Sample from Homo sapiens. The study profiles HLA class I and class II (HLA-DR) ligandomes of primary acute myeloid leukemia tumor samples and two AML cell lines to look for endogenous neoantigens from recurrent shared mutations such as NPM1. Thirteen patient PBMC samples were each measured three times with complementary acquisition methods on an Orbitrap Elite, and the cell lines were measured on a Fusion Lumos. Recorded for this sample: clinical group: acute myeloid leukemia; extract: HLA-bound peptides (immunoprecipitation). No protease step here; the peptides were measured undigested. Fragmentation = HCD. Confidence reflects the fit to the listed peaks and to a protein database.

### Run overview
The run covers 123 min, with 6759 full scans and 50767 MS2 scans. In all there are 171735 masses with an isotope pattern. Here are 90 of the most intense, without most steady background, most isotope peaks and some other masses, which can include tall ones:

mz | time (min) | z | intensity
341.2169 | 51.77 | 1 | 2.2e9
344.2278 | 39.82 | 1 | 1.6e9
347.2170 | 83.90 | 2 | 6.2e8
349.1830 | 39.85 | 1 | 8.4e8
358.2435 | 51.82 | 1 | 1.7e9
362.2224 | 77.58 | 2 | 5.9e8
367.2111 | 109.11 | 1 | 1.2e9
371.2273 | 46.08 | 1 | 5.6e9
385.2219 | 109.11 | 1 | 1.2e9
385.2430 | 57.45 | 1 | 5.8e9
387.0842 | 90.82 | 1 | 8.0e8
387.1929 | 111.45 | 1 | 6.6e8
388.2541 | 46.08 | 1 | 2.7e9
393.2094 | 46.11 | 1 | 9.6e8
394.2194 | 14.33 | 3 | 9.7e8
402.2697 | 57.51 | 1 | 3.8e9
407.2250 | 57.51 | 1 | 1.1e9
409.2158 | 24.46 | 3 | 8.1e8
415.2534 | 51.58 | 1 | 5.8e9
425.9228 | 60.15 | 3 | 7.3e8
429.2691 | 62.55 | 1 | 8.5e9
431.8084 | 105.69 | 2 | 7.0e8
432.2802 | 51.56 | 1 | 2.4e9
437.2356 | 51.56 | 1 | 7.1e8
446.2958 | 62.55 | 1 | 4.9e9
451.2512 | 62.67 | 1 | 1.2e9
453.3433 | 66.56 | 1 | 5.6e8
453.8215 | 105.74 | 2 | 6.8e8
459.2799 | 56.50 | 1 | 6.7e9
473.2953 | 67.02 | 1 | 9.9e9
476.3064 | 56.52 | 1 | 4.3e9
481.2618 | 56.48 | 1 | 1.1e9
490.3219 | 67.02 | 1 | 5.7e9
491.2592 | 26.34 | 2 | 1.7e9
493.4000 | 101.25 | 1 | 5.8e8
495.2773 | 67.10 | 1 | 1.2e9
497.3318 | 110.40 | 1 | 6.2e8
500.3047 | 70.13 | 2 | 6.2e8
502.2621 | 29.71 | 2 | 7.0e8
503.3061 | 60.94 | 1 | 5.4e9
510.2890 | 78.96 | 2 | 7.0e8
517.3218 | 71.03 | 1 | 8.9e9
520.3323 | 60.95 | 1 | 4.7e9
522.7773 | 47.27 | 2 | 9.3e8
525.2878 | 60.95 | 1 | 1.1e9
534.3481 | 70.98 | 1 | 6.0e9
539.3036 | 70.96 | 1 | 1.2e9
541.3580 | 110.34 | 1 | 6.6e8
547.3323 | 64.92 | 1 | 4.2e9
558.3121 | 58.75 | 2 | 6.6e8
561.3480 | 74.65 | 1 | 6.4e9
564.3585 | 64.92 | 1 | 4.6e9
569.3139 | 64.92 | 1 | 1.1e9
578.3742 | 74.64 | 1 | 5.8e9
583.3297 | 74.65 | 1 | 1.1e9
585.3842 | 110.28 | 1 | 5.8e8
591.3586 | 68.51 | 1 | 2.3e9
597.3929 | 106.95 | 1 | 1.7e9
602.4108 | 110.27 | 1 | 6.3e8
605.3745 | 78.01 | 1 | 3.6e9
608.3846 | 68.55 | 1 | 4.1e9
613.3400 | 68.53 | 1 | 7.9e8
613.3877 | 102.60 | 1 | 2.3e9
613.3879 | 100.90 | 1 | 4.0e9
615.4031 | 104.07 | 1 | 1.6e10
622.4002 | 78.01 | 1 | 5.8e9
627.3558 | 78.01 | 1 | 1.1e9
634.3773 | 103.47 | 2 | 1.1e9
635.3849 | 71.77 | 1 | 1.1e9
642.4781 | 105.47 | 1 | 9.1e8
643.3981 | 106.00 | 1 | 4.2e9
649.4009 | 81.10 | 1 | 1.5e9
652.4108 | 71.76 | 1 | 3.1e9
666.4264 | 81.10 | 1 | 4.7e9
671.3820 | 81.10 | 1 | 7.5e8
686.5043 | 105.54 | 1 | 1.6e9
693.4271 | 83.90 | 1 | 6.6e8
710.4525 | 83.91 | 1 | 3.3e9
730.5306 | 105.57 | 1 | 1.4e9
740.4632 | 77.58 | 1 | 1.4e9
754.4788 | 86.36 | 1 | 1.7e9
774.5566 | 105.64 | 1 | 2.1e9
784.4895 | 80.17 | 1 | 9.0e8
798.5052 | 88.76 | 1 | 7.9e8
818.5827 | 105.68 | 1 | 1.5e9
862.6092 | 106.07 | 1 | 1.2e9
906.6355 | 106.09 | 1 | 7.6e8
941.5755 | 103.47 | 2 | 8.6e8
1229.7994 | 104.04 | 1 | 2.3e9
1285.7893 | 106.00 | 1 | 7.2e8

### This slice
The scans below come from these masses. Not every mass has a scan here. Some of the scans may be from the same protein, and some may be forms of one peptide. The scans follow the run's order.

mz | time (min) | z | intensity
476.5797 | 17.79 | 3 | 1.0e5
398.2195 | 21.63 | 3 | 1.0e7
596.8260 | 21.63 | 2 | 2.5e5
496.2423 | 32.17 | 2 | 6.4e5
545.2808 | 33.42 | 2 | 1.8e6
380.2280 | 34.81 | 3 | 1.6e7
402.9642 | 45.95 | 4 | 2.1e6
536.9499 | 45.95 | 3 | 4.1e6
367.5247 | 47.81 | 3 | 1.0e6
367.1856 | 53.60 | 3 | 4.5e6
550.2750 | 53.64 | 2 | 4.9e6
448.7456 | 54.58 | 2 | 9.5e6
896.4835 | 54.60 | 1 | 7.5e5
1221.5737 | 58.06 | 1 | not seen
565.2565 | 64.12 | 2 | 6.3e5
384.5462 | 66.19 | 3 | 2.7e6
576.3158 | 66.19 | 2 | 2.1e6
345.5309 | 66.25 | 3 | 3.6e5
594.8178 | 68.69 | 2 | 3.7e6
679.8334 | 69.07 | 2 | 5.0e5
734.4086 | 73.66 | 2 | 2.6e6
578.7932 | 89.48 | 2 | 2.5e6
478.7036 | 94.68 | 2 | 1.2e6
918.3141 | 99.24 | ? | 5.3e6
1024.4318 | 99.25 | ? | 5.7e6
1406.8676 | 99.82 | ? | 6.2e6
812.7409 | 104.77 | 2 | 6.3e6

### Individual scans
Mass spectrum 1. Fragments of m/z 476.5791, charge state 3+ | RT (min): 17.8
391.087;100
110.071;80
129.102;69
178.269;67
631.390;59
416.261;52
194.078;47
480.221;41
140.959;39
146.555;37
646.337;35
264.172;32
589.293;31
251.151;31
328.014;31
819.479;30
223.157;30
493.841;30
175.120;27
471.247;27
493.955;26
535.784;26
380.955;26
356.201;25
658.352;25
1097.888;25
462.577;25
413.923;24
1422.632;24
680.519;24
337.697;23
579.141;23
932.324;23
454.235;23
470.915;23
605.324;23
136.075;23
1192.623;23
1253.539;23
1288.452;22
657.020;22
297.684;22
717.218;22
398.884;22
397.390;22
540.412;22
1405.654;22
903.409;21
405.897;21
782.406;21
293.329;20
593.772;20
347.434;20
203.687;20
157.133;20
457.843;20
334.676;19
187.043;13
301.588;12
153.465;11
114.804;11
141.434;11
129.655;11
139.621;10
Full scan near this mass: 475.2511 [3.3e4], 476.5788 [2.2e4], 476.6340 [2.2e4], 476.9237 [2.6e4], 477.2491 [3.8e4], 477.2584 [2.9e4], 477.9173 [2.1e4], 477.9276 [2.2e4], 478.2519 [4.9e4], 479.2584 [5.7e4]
Ions assigned:
mz,ion
175.120,y1+ +R
416.261,y3+ +QI
631.390,y5+ +SK
589.293,y10++
251.151,b2+ +HL
480.221,b4+ +ND
264.172,y4-NH3++
223.157,a2+
110.071,imm. H
Best candidate: HLNDESTSKQIR (very strong)

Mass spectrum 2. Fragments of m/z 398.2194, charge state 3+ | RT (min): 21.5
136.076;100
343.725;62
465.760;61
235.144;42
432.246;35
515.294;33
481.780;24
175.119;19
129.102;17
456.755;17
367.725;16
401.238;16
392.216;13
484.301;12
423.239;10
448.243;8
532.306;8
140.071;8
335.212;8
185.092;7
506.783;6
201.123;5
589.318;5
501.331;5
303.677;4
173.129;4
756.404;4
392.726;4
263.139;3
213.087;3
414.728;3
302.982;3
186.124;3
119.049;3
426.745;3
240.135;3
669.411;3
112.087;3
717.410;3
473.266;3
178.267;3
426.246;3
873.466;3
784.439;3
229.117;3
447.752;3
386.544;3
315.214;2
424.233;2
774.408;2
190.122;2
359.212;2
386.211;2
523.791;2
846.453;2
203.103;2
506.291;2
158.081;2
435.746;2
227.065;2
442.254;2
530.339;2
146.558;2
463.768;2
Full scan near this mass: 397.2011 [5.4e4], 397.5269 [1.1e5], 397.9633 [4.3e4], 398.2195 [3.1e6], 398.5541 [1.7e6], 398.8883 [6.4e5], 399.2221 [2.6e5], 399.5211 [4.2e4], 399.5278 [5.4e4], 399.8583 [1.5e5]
Ions assigned:
mz,ion
175.119,y1+ +R
501.331,y4+ +GIR
315.214,y5++ +K
343.725,y6++ +G
401.238,y7++ +D
465.760,y8++ +E
515.294,y9++ +V
263.139,b2+ +YV
484.301,y4-NH3+
669.411,y6-NH3+
335.212,y6-NH3++
784.439,y7-NH3+
392.726,y7-NH3++
456.755,y8-H2O++
506.291,y9-H2O++
506.783,y9-NH3++
235.144,a2+
392.216,parent-H2O+++
186.124,GK internal
201.123,VE-CO internal
229.117,VE internal
112.087,imm. R-NH3
136.076,imm. Y
Best candidate: YVEDGKGIRR (very strong)

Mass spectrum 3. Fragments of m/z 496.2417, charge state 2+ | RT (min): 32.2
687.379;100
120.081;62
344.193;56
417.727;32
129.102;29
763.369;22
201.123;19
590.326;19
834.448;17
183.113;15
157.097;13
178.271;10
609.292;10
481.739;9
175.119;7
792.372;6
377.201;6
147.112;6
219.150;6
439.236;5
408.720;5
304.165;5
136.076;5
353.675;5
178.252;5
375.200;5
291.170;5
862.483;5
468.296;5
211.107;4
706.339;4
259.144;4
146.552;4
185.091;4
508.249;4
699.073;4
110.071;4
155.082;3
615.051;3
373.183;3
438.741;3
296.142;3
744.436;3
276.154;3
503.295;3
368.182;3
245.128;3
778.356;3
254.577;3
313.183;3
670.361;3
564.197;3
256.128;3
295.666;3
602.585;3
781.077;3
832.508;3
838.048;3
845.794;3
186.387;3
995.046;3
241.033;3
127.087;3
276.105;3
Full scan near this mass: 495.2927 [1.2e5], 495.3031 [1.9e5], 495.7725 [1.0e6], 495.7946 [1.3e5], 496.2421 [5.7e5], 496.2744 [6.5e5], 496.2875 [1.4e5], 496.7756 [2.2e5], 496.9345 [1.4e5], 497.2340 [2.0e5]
Ions assigned:
mz,ion
147.112,y1+ +K
276.154,y2+ +E
377.201,y3+ +T
508.249,y4+ +M
609.292,y5+ +T
706.339,y6+ +P
353.675,y6++
763.369,y7+ +G
129.102,y1-H2O+
296.142,y5-H2O++
373.183,y7-H2O++
211.107,b2-H2O+
201.123,a2+
Best candidate: EVGPTMTEK (strong)

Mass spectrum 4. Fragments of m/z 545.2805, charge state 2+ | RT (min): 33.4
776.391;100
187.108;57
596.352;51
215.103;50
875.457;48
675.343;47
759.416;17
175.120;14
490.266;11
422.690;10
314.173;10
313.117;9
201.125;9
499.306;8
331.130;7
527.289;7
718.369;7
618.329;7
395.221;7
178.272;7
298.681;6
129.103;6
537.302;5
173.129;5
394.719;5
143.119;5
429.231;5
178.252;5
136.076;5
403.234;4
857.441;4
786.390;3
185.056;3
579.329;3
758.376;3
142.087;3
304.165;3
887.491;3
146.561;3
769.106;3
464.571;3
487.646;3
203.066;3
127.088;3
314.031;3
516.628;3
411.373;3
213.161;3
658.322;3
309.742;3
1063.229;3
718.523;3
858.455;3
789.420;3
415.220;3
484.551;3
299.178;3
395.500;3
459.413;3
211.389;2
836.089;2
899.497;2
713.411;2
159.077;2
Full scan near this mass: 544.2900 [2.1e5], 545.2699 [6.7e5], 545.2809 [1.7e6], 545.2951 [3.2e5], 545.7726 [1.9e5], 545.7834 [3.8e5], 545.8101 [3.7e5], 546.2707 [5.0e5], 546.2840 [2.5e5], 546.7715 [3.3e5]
Ions assigned:
mz,ion
175.120,y1+ +R
304.165,y2+ +E
403.234,y3+ +V
490.266,y4+ +S
618.329,y5+ +Q
675.343,y6+ +G
776.391,y7+ +T
875.457,y8+ +V
215.103,b2+ +DV
314.173,b3+ +V
415.220,b4+ +T
786.390,b8+
658.322,y6-NH3+
758.376,y7-H2O+
857.441,y8-H2O+
429.231,y8-H2O++
187.108,a2+
159.077,TG internal
173.129,VT-CO internal
201.125,VT internal
Best candidate: DVVTGQSVER (very strong)

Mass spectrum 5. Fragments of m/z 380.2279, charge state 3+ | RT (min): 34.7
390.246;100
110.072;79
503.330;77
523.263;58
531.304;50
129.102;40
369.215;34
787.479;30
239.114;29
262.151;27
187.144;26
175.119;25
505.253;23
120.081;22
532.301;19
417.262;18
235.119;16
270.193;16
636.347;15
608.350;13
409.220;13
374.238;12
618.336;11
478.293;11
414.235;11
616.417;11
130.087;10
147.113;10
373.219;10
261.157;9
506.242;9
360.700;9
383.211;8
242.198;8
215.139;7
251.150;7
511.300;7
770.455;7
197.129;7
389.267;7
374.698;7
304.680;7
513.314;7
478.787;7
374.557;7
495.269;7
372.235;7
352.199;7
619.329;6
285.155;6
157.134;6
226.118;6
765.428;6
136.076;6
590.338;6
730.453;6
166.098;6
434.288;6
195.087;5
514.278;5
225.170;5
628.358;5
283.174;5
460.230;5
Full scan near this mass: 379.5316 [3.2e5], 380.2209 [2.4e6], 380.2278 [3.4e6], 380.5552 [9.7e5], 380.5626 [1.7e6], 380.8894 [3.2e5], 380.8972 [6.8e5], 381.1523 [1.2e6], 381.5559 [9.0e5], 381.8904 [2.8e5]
Ions assigned:
mz,ion
175.119,y1+ +R
503.330,y4+ +SKI
616.417,y5+ +L
730.453,y6+ +N
787.479,y7+ +G
251.150,b2+ +LH
352.199,b3+ +T
409.220,b4+ +G
523.263,b5+ +N
636.347,b6+ +L
770.455,y7-NH3+
505.253,b5-H2O+
618.336,b6-H2O+
495.269,a5+
374.557,parent-NH3+++
285.155,GNL internal
110.072,imm. H
Best candidate: LHTGNLSKIR (weak) / LHTGNSIKIR (very weak) / LHTGNSLKIR (very weak)
Apparently also in the isolation window: RIFNPHLNK/3 at m/z 380.22, with y1+ 147.113, y2+ 261.157, b2+ 270.193, y3+ 374.238, b3+ 417.262, y4+ 511.300, b4+ 531.304, y5+ 608.350, b5+ 628.358

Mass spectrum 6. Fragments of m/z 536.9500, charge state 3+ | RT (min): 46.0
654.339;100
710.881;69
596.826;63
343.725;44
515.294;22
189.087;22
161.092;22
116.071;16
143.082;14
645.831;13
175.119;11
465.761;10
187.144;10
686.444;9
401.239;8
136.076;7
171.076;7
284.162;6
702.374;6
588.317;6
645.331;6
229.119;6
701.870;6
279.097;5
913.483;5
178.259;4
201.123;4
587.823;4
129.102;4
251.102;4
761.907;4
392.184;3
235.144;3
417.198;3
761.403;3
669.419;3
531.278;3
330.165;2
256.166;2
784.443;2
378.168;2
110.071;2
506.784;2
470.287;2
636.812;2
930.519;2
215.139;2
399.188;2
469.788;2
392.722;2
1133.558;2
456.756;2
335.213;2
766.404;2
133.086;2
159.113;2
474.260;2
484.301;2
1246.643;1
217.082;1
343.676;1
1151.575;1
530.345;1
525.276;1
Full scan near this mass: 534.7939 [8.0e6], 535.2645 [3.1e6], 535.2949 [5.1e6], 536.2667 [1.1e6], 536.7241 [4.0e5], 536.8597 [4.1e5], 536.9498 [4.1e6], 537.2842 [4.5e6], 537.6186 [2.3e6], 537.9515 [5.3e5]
Relative to scan 2, the neutral mass is about 416.19 Da heavier. Recurring here: that scan's y1+, y6++, y7++, y8++ and y9++.
Ions assigned:
mz,ion
175.119,y1+ +R
686.444,y6+
343.725,y6++
401.239,y7++ +D
930.519,y8+ +E
465.761,y8++
515.294,y9++ +V
596.826,y10++ +Y
654.339,y11++ +D
710.881,y12++ +I
474.260,y12+++
761.403,y13++ +T
189.087,b2+ +ST
417.198,b4+ +ID
484.301,y4-NH3+
669.419,y6-NH3+
335.213,y6-NH3++
784.443,y7-NH3+
392.722,y7-NH3++
913.483,y8-NH3+
456.756,y8-H2O++
506.784,y9-NH3++
587.823,y10-H2O++
588.317,y10-NH3++
645.331,y11-H2O++
645.831,y11-NH3++
701.870,y12-H2O++
702.374,y12-NH3++
171.076,b2-H2O+
284.162,b3-H2O+
399.188,b4-H2O+
161.092,a2+
531.278,parent-NH3+++
187.144,TI-CO internal
201.123,ID-CO internal
215.139,TI internal
229.119,ID internal
251.102,DY-CO internal
279.097,DY internal
330.165,TID internal
378.168,DYV internal
392.184,IDY internal
136.076,imm. Y
761.907,y13++ isotope
Best candidate: STIDYVEDGKGIRR (very strong)

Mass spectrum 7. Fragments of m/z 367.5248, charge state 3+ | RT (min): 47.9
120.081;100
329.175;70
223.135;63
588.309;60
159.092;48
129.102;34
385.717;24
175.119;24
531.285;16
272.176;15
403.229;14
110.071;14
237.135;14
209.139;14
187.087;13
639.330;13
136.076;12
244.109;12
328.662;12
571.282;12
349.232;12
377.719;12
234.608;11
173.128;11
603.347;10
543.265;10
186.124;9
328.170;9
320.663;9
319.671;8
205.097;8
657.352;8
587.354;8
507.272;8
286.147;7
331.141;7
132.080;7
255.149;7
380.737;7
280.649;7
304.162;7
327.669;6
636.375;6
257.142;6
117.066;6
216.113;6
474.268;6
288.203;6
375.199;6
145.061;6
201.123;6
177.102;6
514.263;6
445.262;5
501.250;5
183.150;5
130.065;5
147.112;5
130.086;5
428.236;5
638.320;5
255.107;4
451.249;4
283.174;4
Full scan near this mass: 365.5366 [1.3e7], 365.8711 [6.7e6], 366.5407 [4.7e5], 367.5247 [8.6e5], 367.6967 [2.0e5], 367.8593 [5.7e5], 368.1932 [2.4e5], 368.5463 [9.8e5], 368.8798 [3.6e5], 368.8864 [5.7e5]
Ions assigned:
mz,ion
175.119,y1+ +R
445.262,y4+ +GRG
223.135,y4++
280.649,y5++ +D
329.175,y6++ +P
385.717,y7++ +I
507.272,y9++ +GW
145.061,b2+ +SG
331.141,b3+ +W
428.236,y4-NH3+
543.265,y5-NH3+
639.330,y6-H2O+
320.663,y6-NH3++
117.066,a2+
159.092,imm. W
Best candidate: SGWIPDGRGR (very strong)

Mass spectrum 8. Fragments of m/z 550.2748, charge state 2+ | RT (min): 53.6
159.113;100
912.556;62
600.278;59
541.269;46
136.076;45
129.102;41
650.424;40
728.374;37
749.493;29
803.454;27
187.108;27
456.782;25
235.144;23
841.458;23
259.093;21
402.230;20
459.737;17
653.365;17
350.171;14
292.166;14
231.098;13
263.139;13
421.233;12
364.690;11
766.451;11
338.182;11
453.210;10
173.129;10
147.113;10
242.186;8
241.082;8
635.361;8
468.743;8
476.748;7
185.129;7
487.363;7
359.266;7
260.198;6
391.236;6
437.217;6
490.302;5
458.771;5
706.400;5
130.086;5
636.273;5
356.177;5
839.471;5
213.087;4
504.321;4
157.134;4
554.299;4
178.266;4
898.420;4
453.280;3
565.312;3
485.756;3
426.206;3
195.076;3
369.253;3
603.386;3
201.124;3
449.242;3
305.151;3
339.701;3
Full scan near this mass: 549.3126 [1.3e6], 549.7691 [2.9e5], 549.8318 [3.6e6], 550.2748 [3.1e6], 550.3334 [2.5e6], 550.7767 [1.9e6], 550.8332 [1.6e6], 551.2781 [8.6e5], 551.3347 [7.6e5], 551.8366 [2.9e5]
Ions assigned:
mz,ion
338.182,y2+ +RY
453.210,y3+ +D
600.278,y4+ +F
728.374,y5+ +K
364.690,y5++
841.458,y6+ +L
421.233,y6++
485.756,y7++ +E
259.093,b2+ +EE
459.737,b7++
356.177,y5-NH3++
476.748,y7-H2O++
241.082,b2-H2O+
231.098,a2+
541.269,parent-H2O++
136.076,imm. Y
Best candidate: EELKFDRY (very strong)
Apparently also in the isolation window: SVYVYKVLK/2 at m/z 549.83, with y1+ 147.113, b2+ 187.108, y2+ 260.198, b3+ 350.171, y3+ 359.266, b4+ 449.242, y4+ 487.363, y5+ 650.424, y6+ 749.493, b7+ 839.471, y7+ 912.556

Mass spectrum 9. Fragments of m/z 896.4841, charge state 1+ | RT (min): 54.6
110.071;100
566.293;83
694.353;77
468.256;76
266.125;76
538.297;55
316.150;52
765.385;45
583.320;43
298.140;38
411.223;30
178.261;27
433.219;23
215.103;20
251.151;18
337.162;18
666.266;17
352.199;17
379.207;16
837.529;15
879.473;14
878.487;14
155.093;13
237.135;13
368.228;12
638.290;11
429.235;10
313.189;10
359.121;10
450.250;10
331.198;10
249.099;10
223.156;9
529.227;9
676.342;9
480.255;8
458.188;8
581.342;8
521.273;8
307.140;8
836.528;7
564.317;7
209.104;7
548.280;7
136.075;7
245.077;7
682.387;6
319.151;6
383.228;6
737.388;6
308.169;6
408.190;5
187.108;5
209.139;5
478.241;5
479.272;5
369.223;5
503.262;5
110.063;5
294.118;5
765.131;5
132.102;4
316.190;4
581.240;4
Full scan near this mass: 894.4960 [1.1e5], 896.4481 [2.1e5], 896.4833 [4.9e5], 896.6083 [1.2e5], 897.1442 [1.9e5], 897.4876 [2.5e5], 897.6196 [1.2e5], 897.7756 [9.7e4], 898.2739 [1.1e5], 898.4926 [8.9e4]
Ions assigned:
mz,ion
132.102,y1+ +L
331.198,y3+ +QA
468.256,y4+ +H
581.342,y5+ +L
682.387,y6+ +T
215.103,b2+ +DV
316.150,b3+ +T
429.235,b4+ +L
566.293,b5+ +H
694.353,b6+ +Q
765.385,b7+ +A
313.189,y3-H2O+
564.317,y5-NH3+
411.223,b4-H2O+
548.280,b5-H2O+
676.342,b6-H2O+
187.108,a2+
538.297,a5+
223.156,LH-CO internal
251.151,LH internal
266.125,HQ internal
337.162,HQA internal
352.199,TLH internal
379.207,LHQ internal
480.255,TLHQ internal
110.071,imm. H
Best candidate: DVTLHQAL (very strong)

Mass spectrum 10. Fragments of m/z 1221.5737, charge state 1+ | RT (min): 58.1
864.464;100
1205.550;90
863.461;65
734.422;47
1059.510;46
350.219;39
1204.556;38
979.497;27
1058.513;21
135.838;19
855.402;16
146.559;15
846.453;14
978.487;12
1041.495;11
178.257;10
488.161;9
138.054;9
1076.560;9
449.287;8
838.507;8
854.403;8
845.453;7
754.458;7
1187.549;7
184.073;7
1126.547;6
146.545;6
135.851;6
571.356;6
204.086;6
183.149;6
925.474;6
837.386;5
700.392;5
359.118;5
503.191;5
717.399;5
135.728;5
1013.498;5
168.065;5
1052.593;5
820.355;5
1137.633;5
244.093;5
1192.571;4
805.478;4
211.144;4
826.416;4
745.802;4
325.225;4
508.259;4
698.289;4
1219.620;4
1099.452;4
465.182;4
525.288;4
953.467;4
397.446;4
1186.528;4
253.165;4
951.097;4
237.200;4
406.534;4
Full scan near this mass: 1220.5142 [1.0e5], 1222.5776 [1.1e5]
Ions assigned:
mz,ion
734.422,y6+
863.461,y7+ +E
978.487,y8+ +D
244.093,b2+ +NE
359.118,b3+ +D
488.161,b4+ +E
698.289,b6+ +PI
854.403,b7+ +R
953.467,b8+ +V
717.399,y6-NH3+
845.453,y7-H2O+
925.474,a8+
1204.556,parent-NH3+
Best candidate: NEDEPIRVSY (very strong)

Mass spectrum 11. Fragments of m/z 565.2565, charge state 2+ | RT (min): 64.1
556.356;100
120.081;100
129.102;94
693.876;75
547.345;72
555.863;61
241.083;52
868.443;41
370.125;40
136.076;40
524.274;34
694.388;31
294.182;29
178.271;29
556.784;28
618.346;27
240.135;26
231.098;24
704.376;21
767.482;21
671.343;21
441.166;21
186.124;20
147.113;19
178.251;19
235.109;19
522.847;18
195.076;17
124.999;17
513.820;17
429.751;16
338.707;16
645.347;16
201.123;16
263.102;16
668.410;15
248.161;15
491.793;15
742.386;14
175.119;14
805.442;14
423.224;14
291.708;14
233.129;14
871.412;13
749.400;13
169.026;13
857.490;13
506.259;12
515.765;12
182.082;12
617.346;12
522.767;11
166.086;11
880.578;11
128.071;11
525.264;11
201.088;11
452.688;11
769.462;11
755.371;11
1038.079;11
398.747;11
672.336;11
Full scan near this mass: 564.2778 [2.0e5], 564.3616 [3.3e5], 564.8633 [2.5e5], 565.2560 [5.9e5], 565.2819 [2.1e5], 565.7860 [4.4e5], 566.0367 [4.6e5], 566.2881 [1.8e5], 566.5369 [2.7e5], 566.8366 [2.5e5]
Ions assigned:
mz,ion
166.086,y1+ +F
294.182,y2+ +K
423.224,y3+ +E
524.274,y4+ +T
671.343,y5+ +F
742.386,y6+ +A
871.412,y7+ +E
506.259,y4-H2O+
241.083,b2-H2O+
370.125,b3-H2O+
441.166,b4-H2O+
231.098,a2+
120.081,imm. F
Best candidate: EEEAFTEKF (very strong)

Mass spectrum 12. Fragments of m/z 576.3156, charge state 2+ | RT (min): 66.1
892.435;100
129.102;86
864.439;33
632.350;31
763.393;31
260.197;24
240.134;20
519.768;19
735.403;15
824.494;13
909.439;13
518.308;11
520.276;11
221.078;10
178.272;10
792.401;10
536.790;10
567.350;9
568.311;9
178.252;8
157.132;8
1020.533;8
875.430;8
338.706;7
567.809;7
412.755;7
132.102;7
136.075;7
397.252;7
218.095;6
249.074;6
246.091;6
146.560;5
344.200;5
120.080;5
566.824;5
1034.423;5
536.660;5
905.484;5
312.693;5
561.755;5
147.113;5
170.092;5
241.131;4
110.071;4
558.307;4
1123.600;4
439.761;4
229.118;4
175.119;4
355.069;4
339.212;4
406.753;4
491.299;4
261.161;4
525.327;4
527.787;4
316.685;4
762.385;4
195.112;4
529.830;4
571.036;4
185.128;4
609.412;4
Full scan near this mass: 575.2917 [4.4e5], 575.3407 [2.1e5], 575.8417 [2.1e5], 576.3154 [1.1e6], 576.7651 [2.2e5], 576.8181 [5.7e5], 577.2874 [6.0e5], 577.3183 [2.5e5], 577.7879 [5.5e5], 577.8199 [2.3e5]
Ions assigned:
mz,ion
132.102,y1+ +L
260.197,y2+ +K
520.276,y4+ +ME
518.308,b4+
632.350,b5+ +N
316.685,b5++
763.393,b6+ +M
892.435,b7+ +E
1020.533,b8+ +K
241.131,b2-NH3+
864.439,a7+
567.809,parent-NH3++
120.080,imm. F
568.311,parent-NH3++ isotope
Best candidate: TRFLNMEKL (strong)

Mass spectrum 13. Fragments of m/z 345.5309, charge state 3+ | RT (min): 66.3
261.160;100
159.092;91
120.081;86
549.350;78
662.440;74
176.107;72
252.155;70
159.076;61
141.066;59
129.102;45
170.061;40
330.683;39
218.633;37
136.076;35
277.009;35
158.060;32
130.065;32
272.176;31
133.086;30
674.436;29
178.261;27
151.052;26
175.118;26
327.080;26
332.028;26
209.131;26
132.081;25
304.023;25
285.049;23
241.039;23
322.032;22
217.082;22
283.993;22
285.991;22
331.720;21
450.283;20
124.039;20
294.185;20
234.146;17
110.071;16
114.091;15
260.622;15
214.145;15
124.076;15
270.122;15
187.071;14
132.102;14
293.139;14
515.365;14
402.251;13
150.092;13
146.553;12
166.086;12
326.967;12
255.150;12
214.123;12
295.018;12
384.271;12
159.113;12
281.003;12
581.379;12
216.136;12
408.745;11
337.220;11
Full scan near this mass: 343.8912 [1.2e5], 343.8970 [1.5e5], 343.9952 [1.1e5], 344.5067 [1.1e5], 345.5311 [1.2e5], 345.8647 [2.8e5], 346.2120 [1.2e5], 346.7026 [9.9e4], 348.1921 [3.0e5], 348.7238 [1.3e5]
Ions assigned:
mz,ion
166.086,y1+ +F
294.185,y2+ +K
450.283,y3+ +R
549.350,y4+ +V
662.440,y5+ +L
331.720,y5++
187.071,b2+ +GE
159.076,a2+
384.271,VRK internal
120.081,imm. F
159.092,imm. W
Best candidate: GEWLVRKF (very strong)

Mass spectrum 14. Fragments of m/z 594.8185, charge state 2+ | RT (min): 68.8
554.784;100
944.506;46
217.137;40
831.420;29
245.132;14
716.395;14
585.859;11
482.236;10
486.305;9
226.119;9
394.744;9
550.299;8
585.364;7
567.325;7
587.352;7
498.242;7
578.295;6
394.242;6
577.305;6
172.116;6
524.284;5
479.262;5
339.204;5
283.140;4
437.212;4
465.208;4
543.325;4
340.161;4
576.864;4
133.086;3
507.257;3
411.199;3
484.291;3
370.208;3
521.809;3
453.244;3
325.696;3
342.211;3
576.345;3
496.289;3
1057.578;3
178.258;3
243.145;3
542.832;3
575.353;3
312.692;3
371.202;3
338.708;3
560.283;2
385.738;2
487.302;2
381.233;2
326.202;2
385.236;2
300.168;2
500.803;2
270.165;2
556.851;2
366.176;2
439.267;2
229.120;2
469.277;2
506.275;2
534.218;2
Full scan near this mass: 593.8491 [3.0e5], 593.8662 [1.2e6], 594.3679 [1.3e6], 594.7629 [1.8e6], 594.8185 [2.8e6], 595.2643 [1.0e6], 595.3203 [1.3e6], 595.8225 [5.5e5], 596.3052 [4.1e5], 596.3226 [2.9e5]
Ions assigned:
mz,ion
486.305,y4+
587.352,y5+ +T
716.395,y6+ +E
831.420,y7+ +D
944.506,y8+ +I
245.132,b2+ +MI
469.277,y4-NH3+
217.137,a2+
Best candidate: MIIDETPLTR (very strong)

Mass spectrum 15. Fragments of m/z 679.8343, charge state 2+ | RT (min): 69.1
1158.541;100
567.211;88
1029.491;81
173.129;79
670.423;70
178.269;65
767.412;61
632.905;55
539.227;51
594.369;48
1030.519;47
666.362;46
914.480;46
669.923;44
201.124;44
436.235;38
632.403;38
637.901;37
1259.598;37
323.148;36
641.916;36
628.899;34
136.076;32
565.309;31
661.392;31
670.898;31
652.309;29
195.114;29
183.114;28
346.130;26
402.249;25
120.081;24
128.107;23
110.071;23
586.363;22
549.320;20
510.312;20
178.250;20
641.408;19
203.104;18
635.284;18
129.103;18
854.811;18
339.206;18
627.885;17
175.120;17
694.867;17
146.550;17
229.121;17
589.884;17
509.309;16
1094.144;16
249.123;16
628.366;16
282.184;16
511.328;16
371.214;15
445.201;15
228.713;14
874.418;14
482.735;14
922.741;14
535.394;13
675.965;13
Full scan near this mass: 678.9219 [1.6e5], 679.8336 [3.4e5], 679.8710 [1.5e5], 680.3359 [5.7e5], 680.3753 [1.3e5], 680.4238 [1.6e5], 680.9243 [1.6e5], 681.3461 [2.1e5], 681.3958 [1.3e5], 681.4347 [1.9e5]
Ions assigned:
mz,ion
175.120,y1+ +R
402.249,y3+ +IN
565.309,y4+ +Y
666.362,y5+ +T
767.412,y6+ +T
914.480,y7+ +F
1158.541,y9+ +ED
1259.598,y10+ +T
201.124,b2+ +VT
445.201,b4+ +ED
183.114,b2-H2O+
173.129,a2+
346.130,TED internal
120.081,imm. F
136.076,imm. Y
Best candidate: VTEDFTTYINR (very strong)

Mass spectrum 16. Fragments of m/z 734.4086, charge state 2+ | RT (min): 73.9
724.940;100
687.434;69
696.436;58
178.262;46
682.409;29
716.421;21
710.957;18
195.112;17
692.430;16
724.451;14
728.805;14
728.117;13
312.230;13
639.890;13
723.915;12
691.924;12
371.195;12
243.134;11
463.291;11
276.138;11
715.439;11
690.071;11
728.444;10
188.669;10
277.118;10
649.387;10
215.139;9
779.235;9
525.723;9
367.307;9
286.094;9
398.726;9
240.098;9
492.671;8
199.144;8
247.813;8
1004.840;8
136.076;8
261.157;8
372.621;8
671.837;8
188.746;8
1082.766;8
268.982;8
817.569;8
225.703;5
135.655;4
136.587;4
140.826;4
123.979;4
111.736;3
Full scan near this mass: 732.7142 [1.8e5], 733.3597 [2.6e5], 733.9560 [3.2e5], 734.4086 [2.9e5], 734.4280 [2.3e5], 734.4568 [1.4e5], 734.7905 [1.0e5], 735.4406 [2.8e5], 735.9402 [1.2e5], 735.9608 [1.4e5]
Ions assigned: none
Best candidate: not identified

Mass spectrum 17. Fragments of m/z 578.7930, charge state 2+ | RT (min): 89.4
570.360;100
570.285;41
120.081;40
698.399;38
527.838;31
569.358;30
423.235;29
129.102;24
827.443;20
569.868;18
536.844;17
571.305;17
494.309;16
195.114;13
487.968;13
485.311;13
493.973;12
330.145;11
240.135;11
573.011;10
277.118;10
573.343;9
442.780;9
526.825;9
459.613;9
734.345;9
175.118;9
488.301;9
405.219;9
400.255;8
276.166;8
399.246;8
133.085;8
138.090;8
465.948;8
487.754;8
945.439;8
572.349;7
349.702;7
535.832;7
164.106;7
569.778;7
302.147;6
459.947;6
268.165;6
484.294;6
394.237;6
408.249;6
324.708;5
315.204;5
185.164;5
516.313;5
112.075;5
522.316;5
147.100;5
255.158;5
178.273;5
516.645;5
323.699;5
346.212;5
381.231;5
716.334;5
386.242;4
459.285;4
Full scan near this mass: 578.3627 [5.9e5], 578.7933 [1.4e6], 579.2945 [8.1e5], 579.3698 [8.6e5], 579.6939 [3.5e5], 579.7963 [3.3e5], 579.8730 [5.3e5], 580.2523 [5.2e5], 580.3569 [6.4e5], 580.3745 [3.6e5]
Ions assigned:
mz,ion
175.118,y1+ +R
276.166,y2+ +T
423.235,y3+ +F
698.399,y5+ +KF
349.702,y5++
827.443,y6+ +E
487.754,y7++ +F
330.145,b3+ +[Gln->pyro-Glu]-QAF
734.345,b6+ +EKF
405.219,y3-H2O+
716.334,b6-H2O+
302.147,a3+
569.778,parent-H2O++
570.285,parent-NH3++
120.081,imm. F
Best candidate: [Gln->pyro-Glu]-QAFEKFFTR (very strong)

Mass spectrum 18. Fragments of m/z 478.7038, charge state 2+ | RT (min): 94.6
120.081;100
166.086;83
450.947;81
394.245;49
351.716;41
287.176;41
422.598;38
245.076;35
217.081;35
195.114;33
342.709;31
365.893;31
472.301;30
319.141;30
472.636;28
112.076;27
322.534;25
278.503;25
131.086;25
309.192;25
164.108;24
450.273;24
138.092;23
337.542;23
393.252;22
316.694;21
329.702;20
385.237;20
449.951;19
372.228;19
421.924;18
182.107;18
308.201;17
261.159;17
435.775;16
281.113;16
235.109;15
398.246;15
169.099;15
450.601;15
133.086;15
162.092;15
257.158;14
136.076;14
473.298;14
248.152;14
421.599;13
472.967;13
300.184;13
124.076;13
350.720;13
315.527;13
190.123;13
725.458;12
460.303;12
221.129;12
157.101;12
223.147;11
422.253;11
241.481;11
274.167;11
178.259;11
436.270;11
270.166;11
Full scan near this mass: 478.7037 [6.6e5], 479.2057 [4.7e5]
Ions assigned:
mz,ion
166.086,y1+ +F
281.113,y2+ +D
245.076,b2+ +DE
217.081,a2+
120.081,imm. F
Best candidate: DEFGNLDF (moderate)

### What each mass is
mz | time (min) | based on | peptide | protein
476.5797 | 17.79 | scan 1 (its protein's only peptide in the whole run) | HLNDESTSKQIR | CYRIA (rests on one peptide)
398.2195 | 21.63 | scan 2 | YVEDGKGIRR | FRMD8
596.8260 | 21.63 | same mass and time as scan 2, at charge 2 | YVEDGKGIRR | FRMD8
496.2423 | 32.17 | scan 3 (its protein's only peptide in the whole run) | EVGPTMTEK | LYL1 (rests on one peptide)
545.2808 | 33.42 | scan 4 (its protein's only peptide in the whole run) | DVVTGQSVER | WDR31 (rests on one peptide)
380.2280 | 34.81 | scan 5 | LHTGNLSKIR (only a guess) | -
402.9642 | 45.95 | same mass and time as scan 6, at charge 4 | STIDYVEDGKGIRR | FRMD8
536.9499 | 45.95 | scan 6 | STIDYVEDGKGIRR | FRMD8
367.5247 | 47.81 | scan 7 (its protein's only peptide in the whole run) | SGWIPDGRGR | SCNM1 (rests on one peptide)
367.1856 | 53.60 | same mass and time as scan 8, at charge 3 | EELKFDRY | HTATIP2
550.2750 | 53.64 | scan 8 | EELKFDRY | HTATIP2
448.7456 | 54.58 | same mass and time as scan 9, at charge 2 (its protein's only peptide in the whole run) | DVTLHQAL | RANGRF (rests on one peptide)
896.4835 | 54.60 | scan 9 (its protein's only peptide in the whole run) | DVTLHQAL | RANGRF (rests on one peptide)
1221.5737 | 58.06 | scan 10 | NEDEPIRVSY | OTUD5
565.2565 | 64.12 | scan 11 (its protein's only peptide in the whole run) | EEEAFTEKF | OXR1 (rests on one peptide)
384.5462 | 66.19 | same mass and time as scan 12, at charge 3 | TRFLNMEKL | TAF2
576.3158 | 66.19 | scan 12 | TRFLNMEKL | TAF2
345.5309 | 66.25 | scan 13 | GEWLVRKF | HTATIP2
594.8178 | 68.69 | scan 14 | MIIDETPLTR | TAF2
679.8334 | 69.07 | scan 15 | VTEDFTTYINR | OTUD5
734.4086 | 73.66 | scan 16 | unknown | -
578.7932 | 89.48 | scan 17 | [Gln->pyro-Glu]-QAFEKFFTR | MCM8
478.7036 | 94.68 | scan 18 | DEFGNLDF (uncertain) | MCM8, if the peptide is right
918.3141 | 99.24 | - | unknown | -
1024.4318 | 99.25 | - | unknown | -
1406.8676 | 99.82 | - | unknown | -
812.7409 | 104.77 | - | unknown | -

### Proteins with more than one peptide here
- Scans 2 and 6: 2 peptides of FERM domain-containing protein 8 (FRMD8, Q9BZ67). These scans cover residues 418-431 of its 464 residues.
- Scans 8 and 13: 2 peptides of Protein HTATIP2 (HTATIP2, Q9BUP3). These scans cover residues 155-162 and 180-187 of its 242 residues.
- Scans 10 and 15: 2 peptides of OTU domain-containing protein 5 (OTUD5, Q96G74). These scans cover residues 262-272 and 320-329 of its 571 residues.
- Scans 12 and 14: 2 peptides of Transcription initiation factor TFIID subunit 2 (TAF2, Q6P1X5). These scans cover residues 334-343 and 834-842 of its 1199 residues.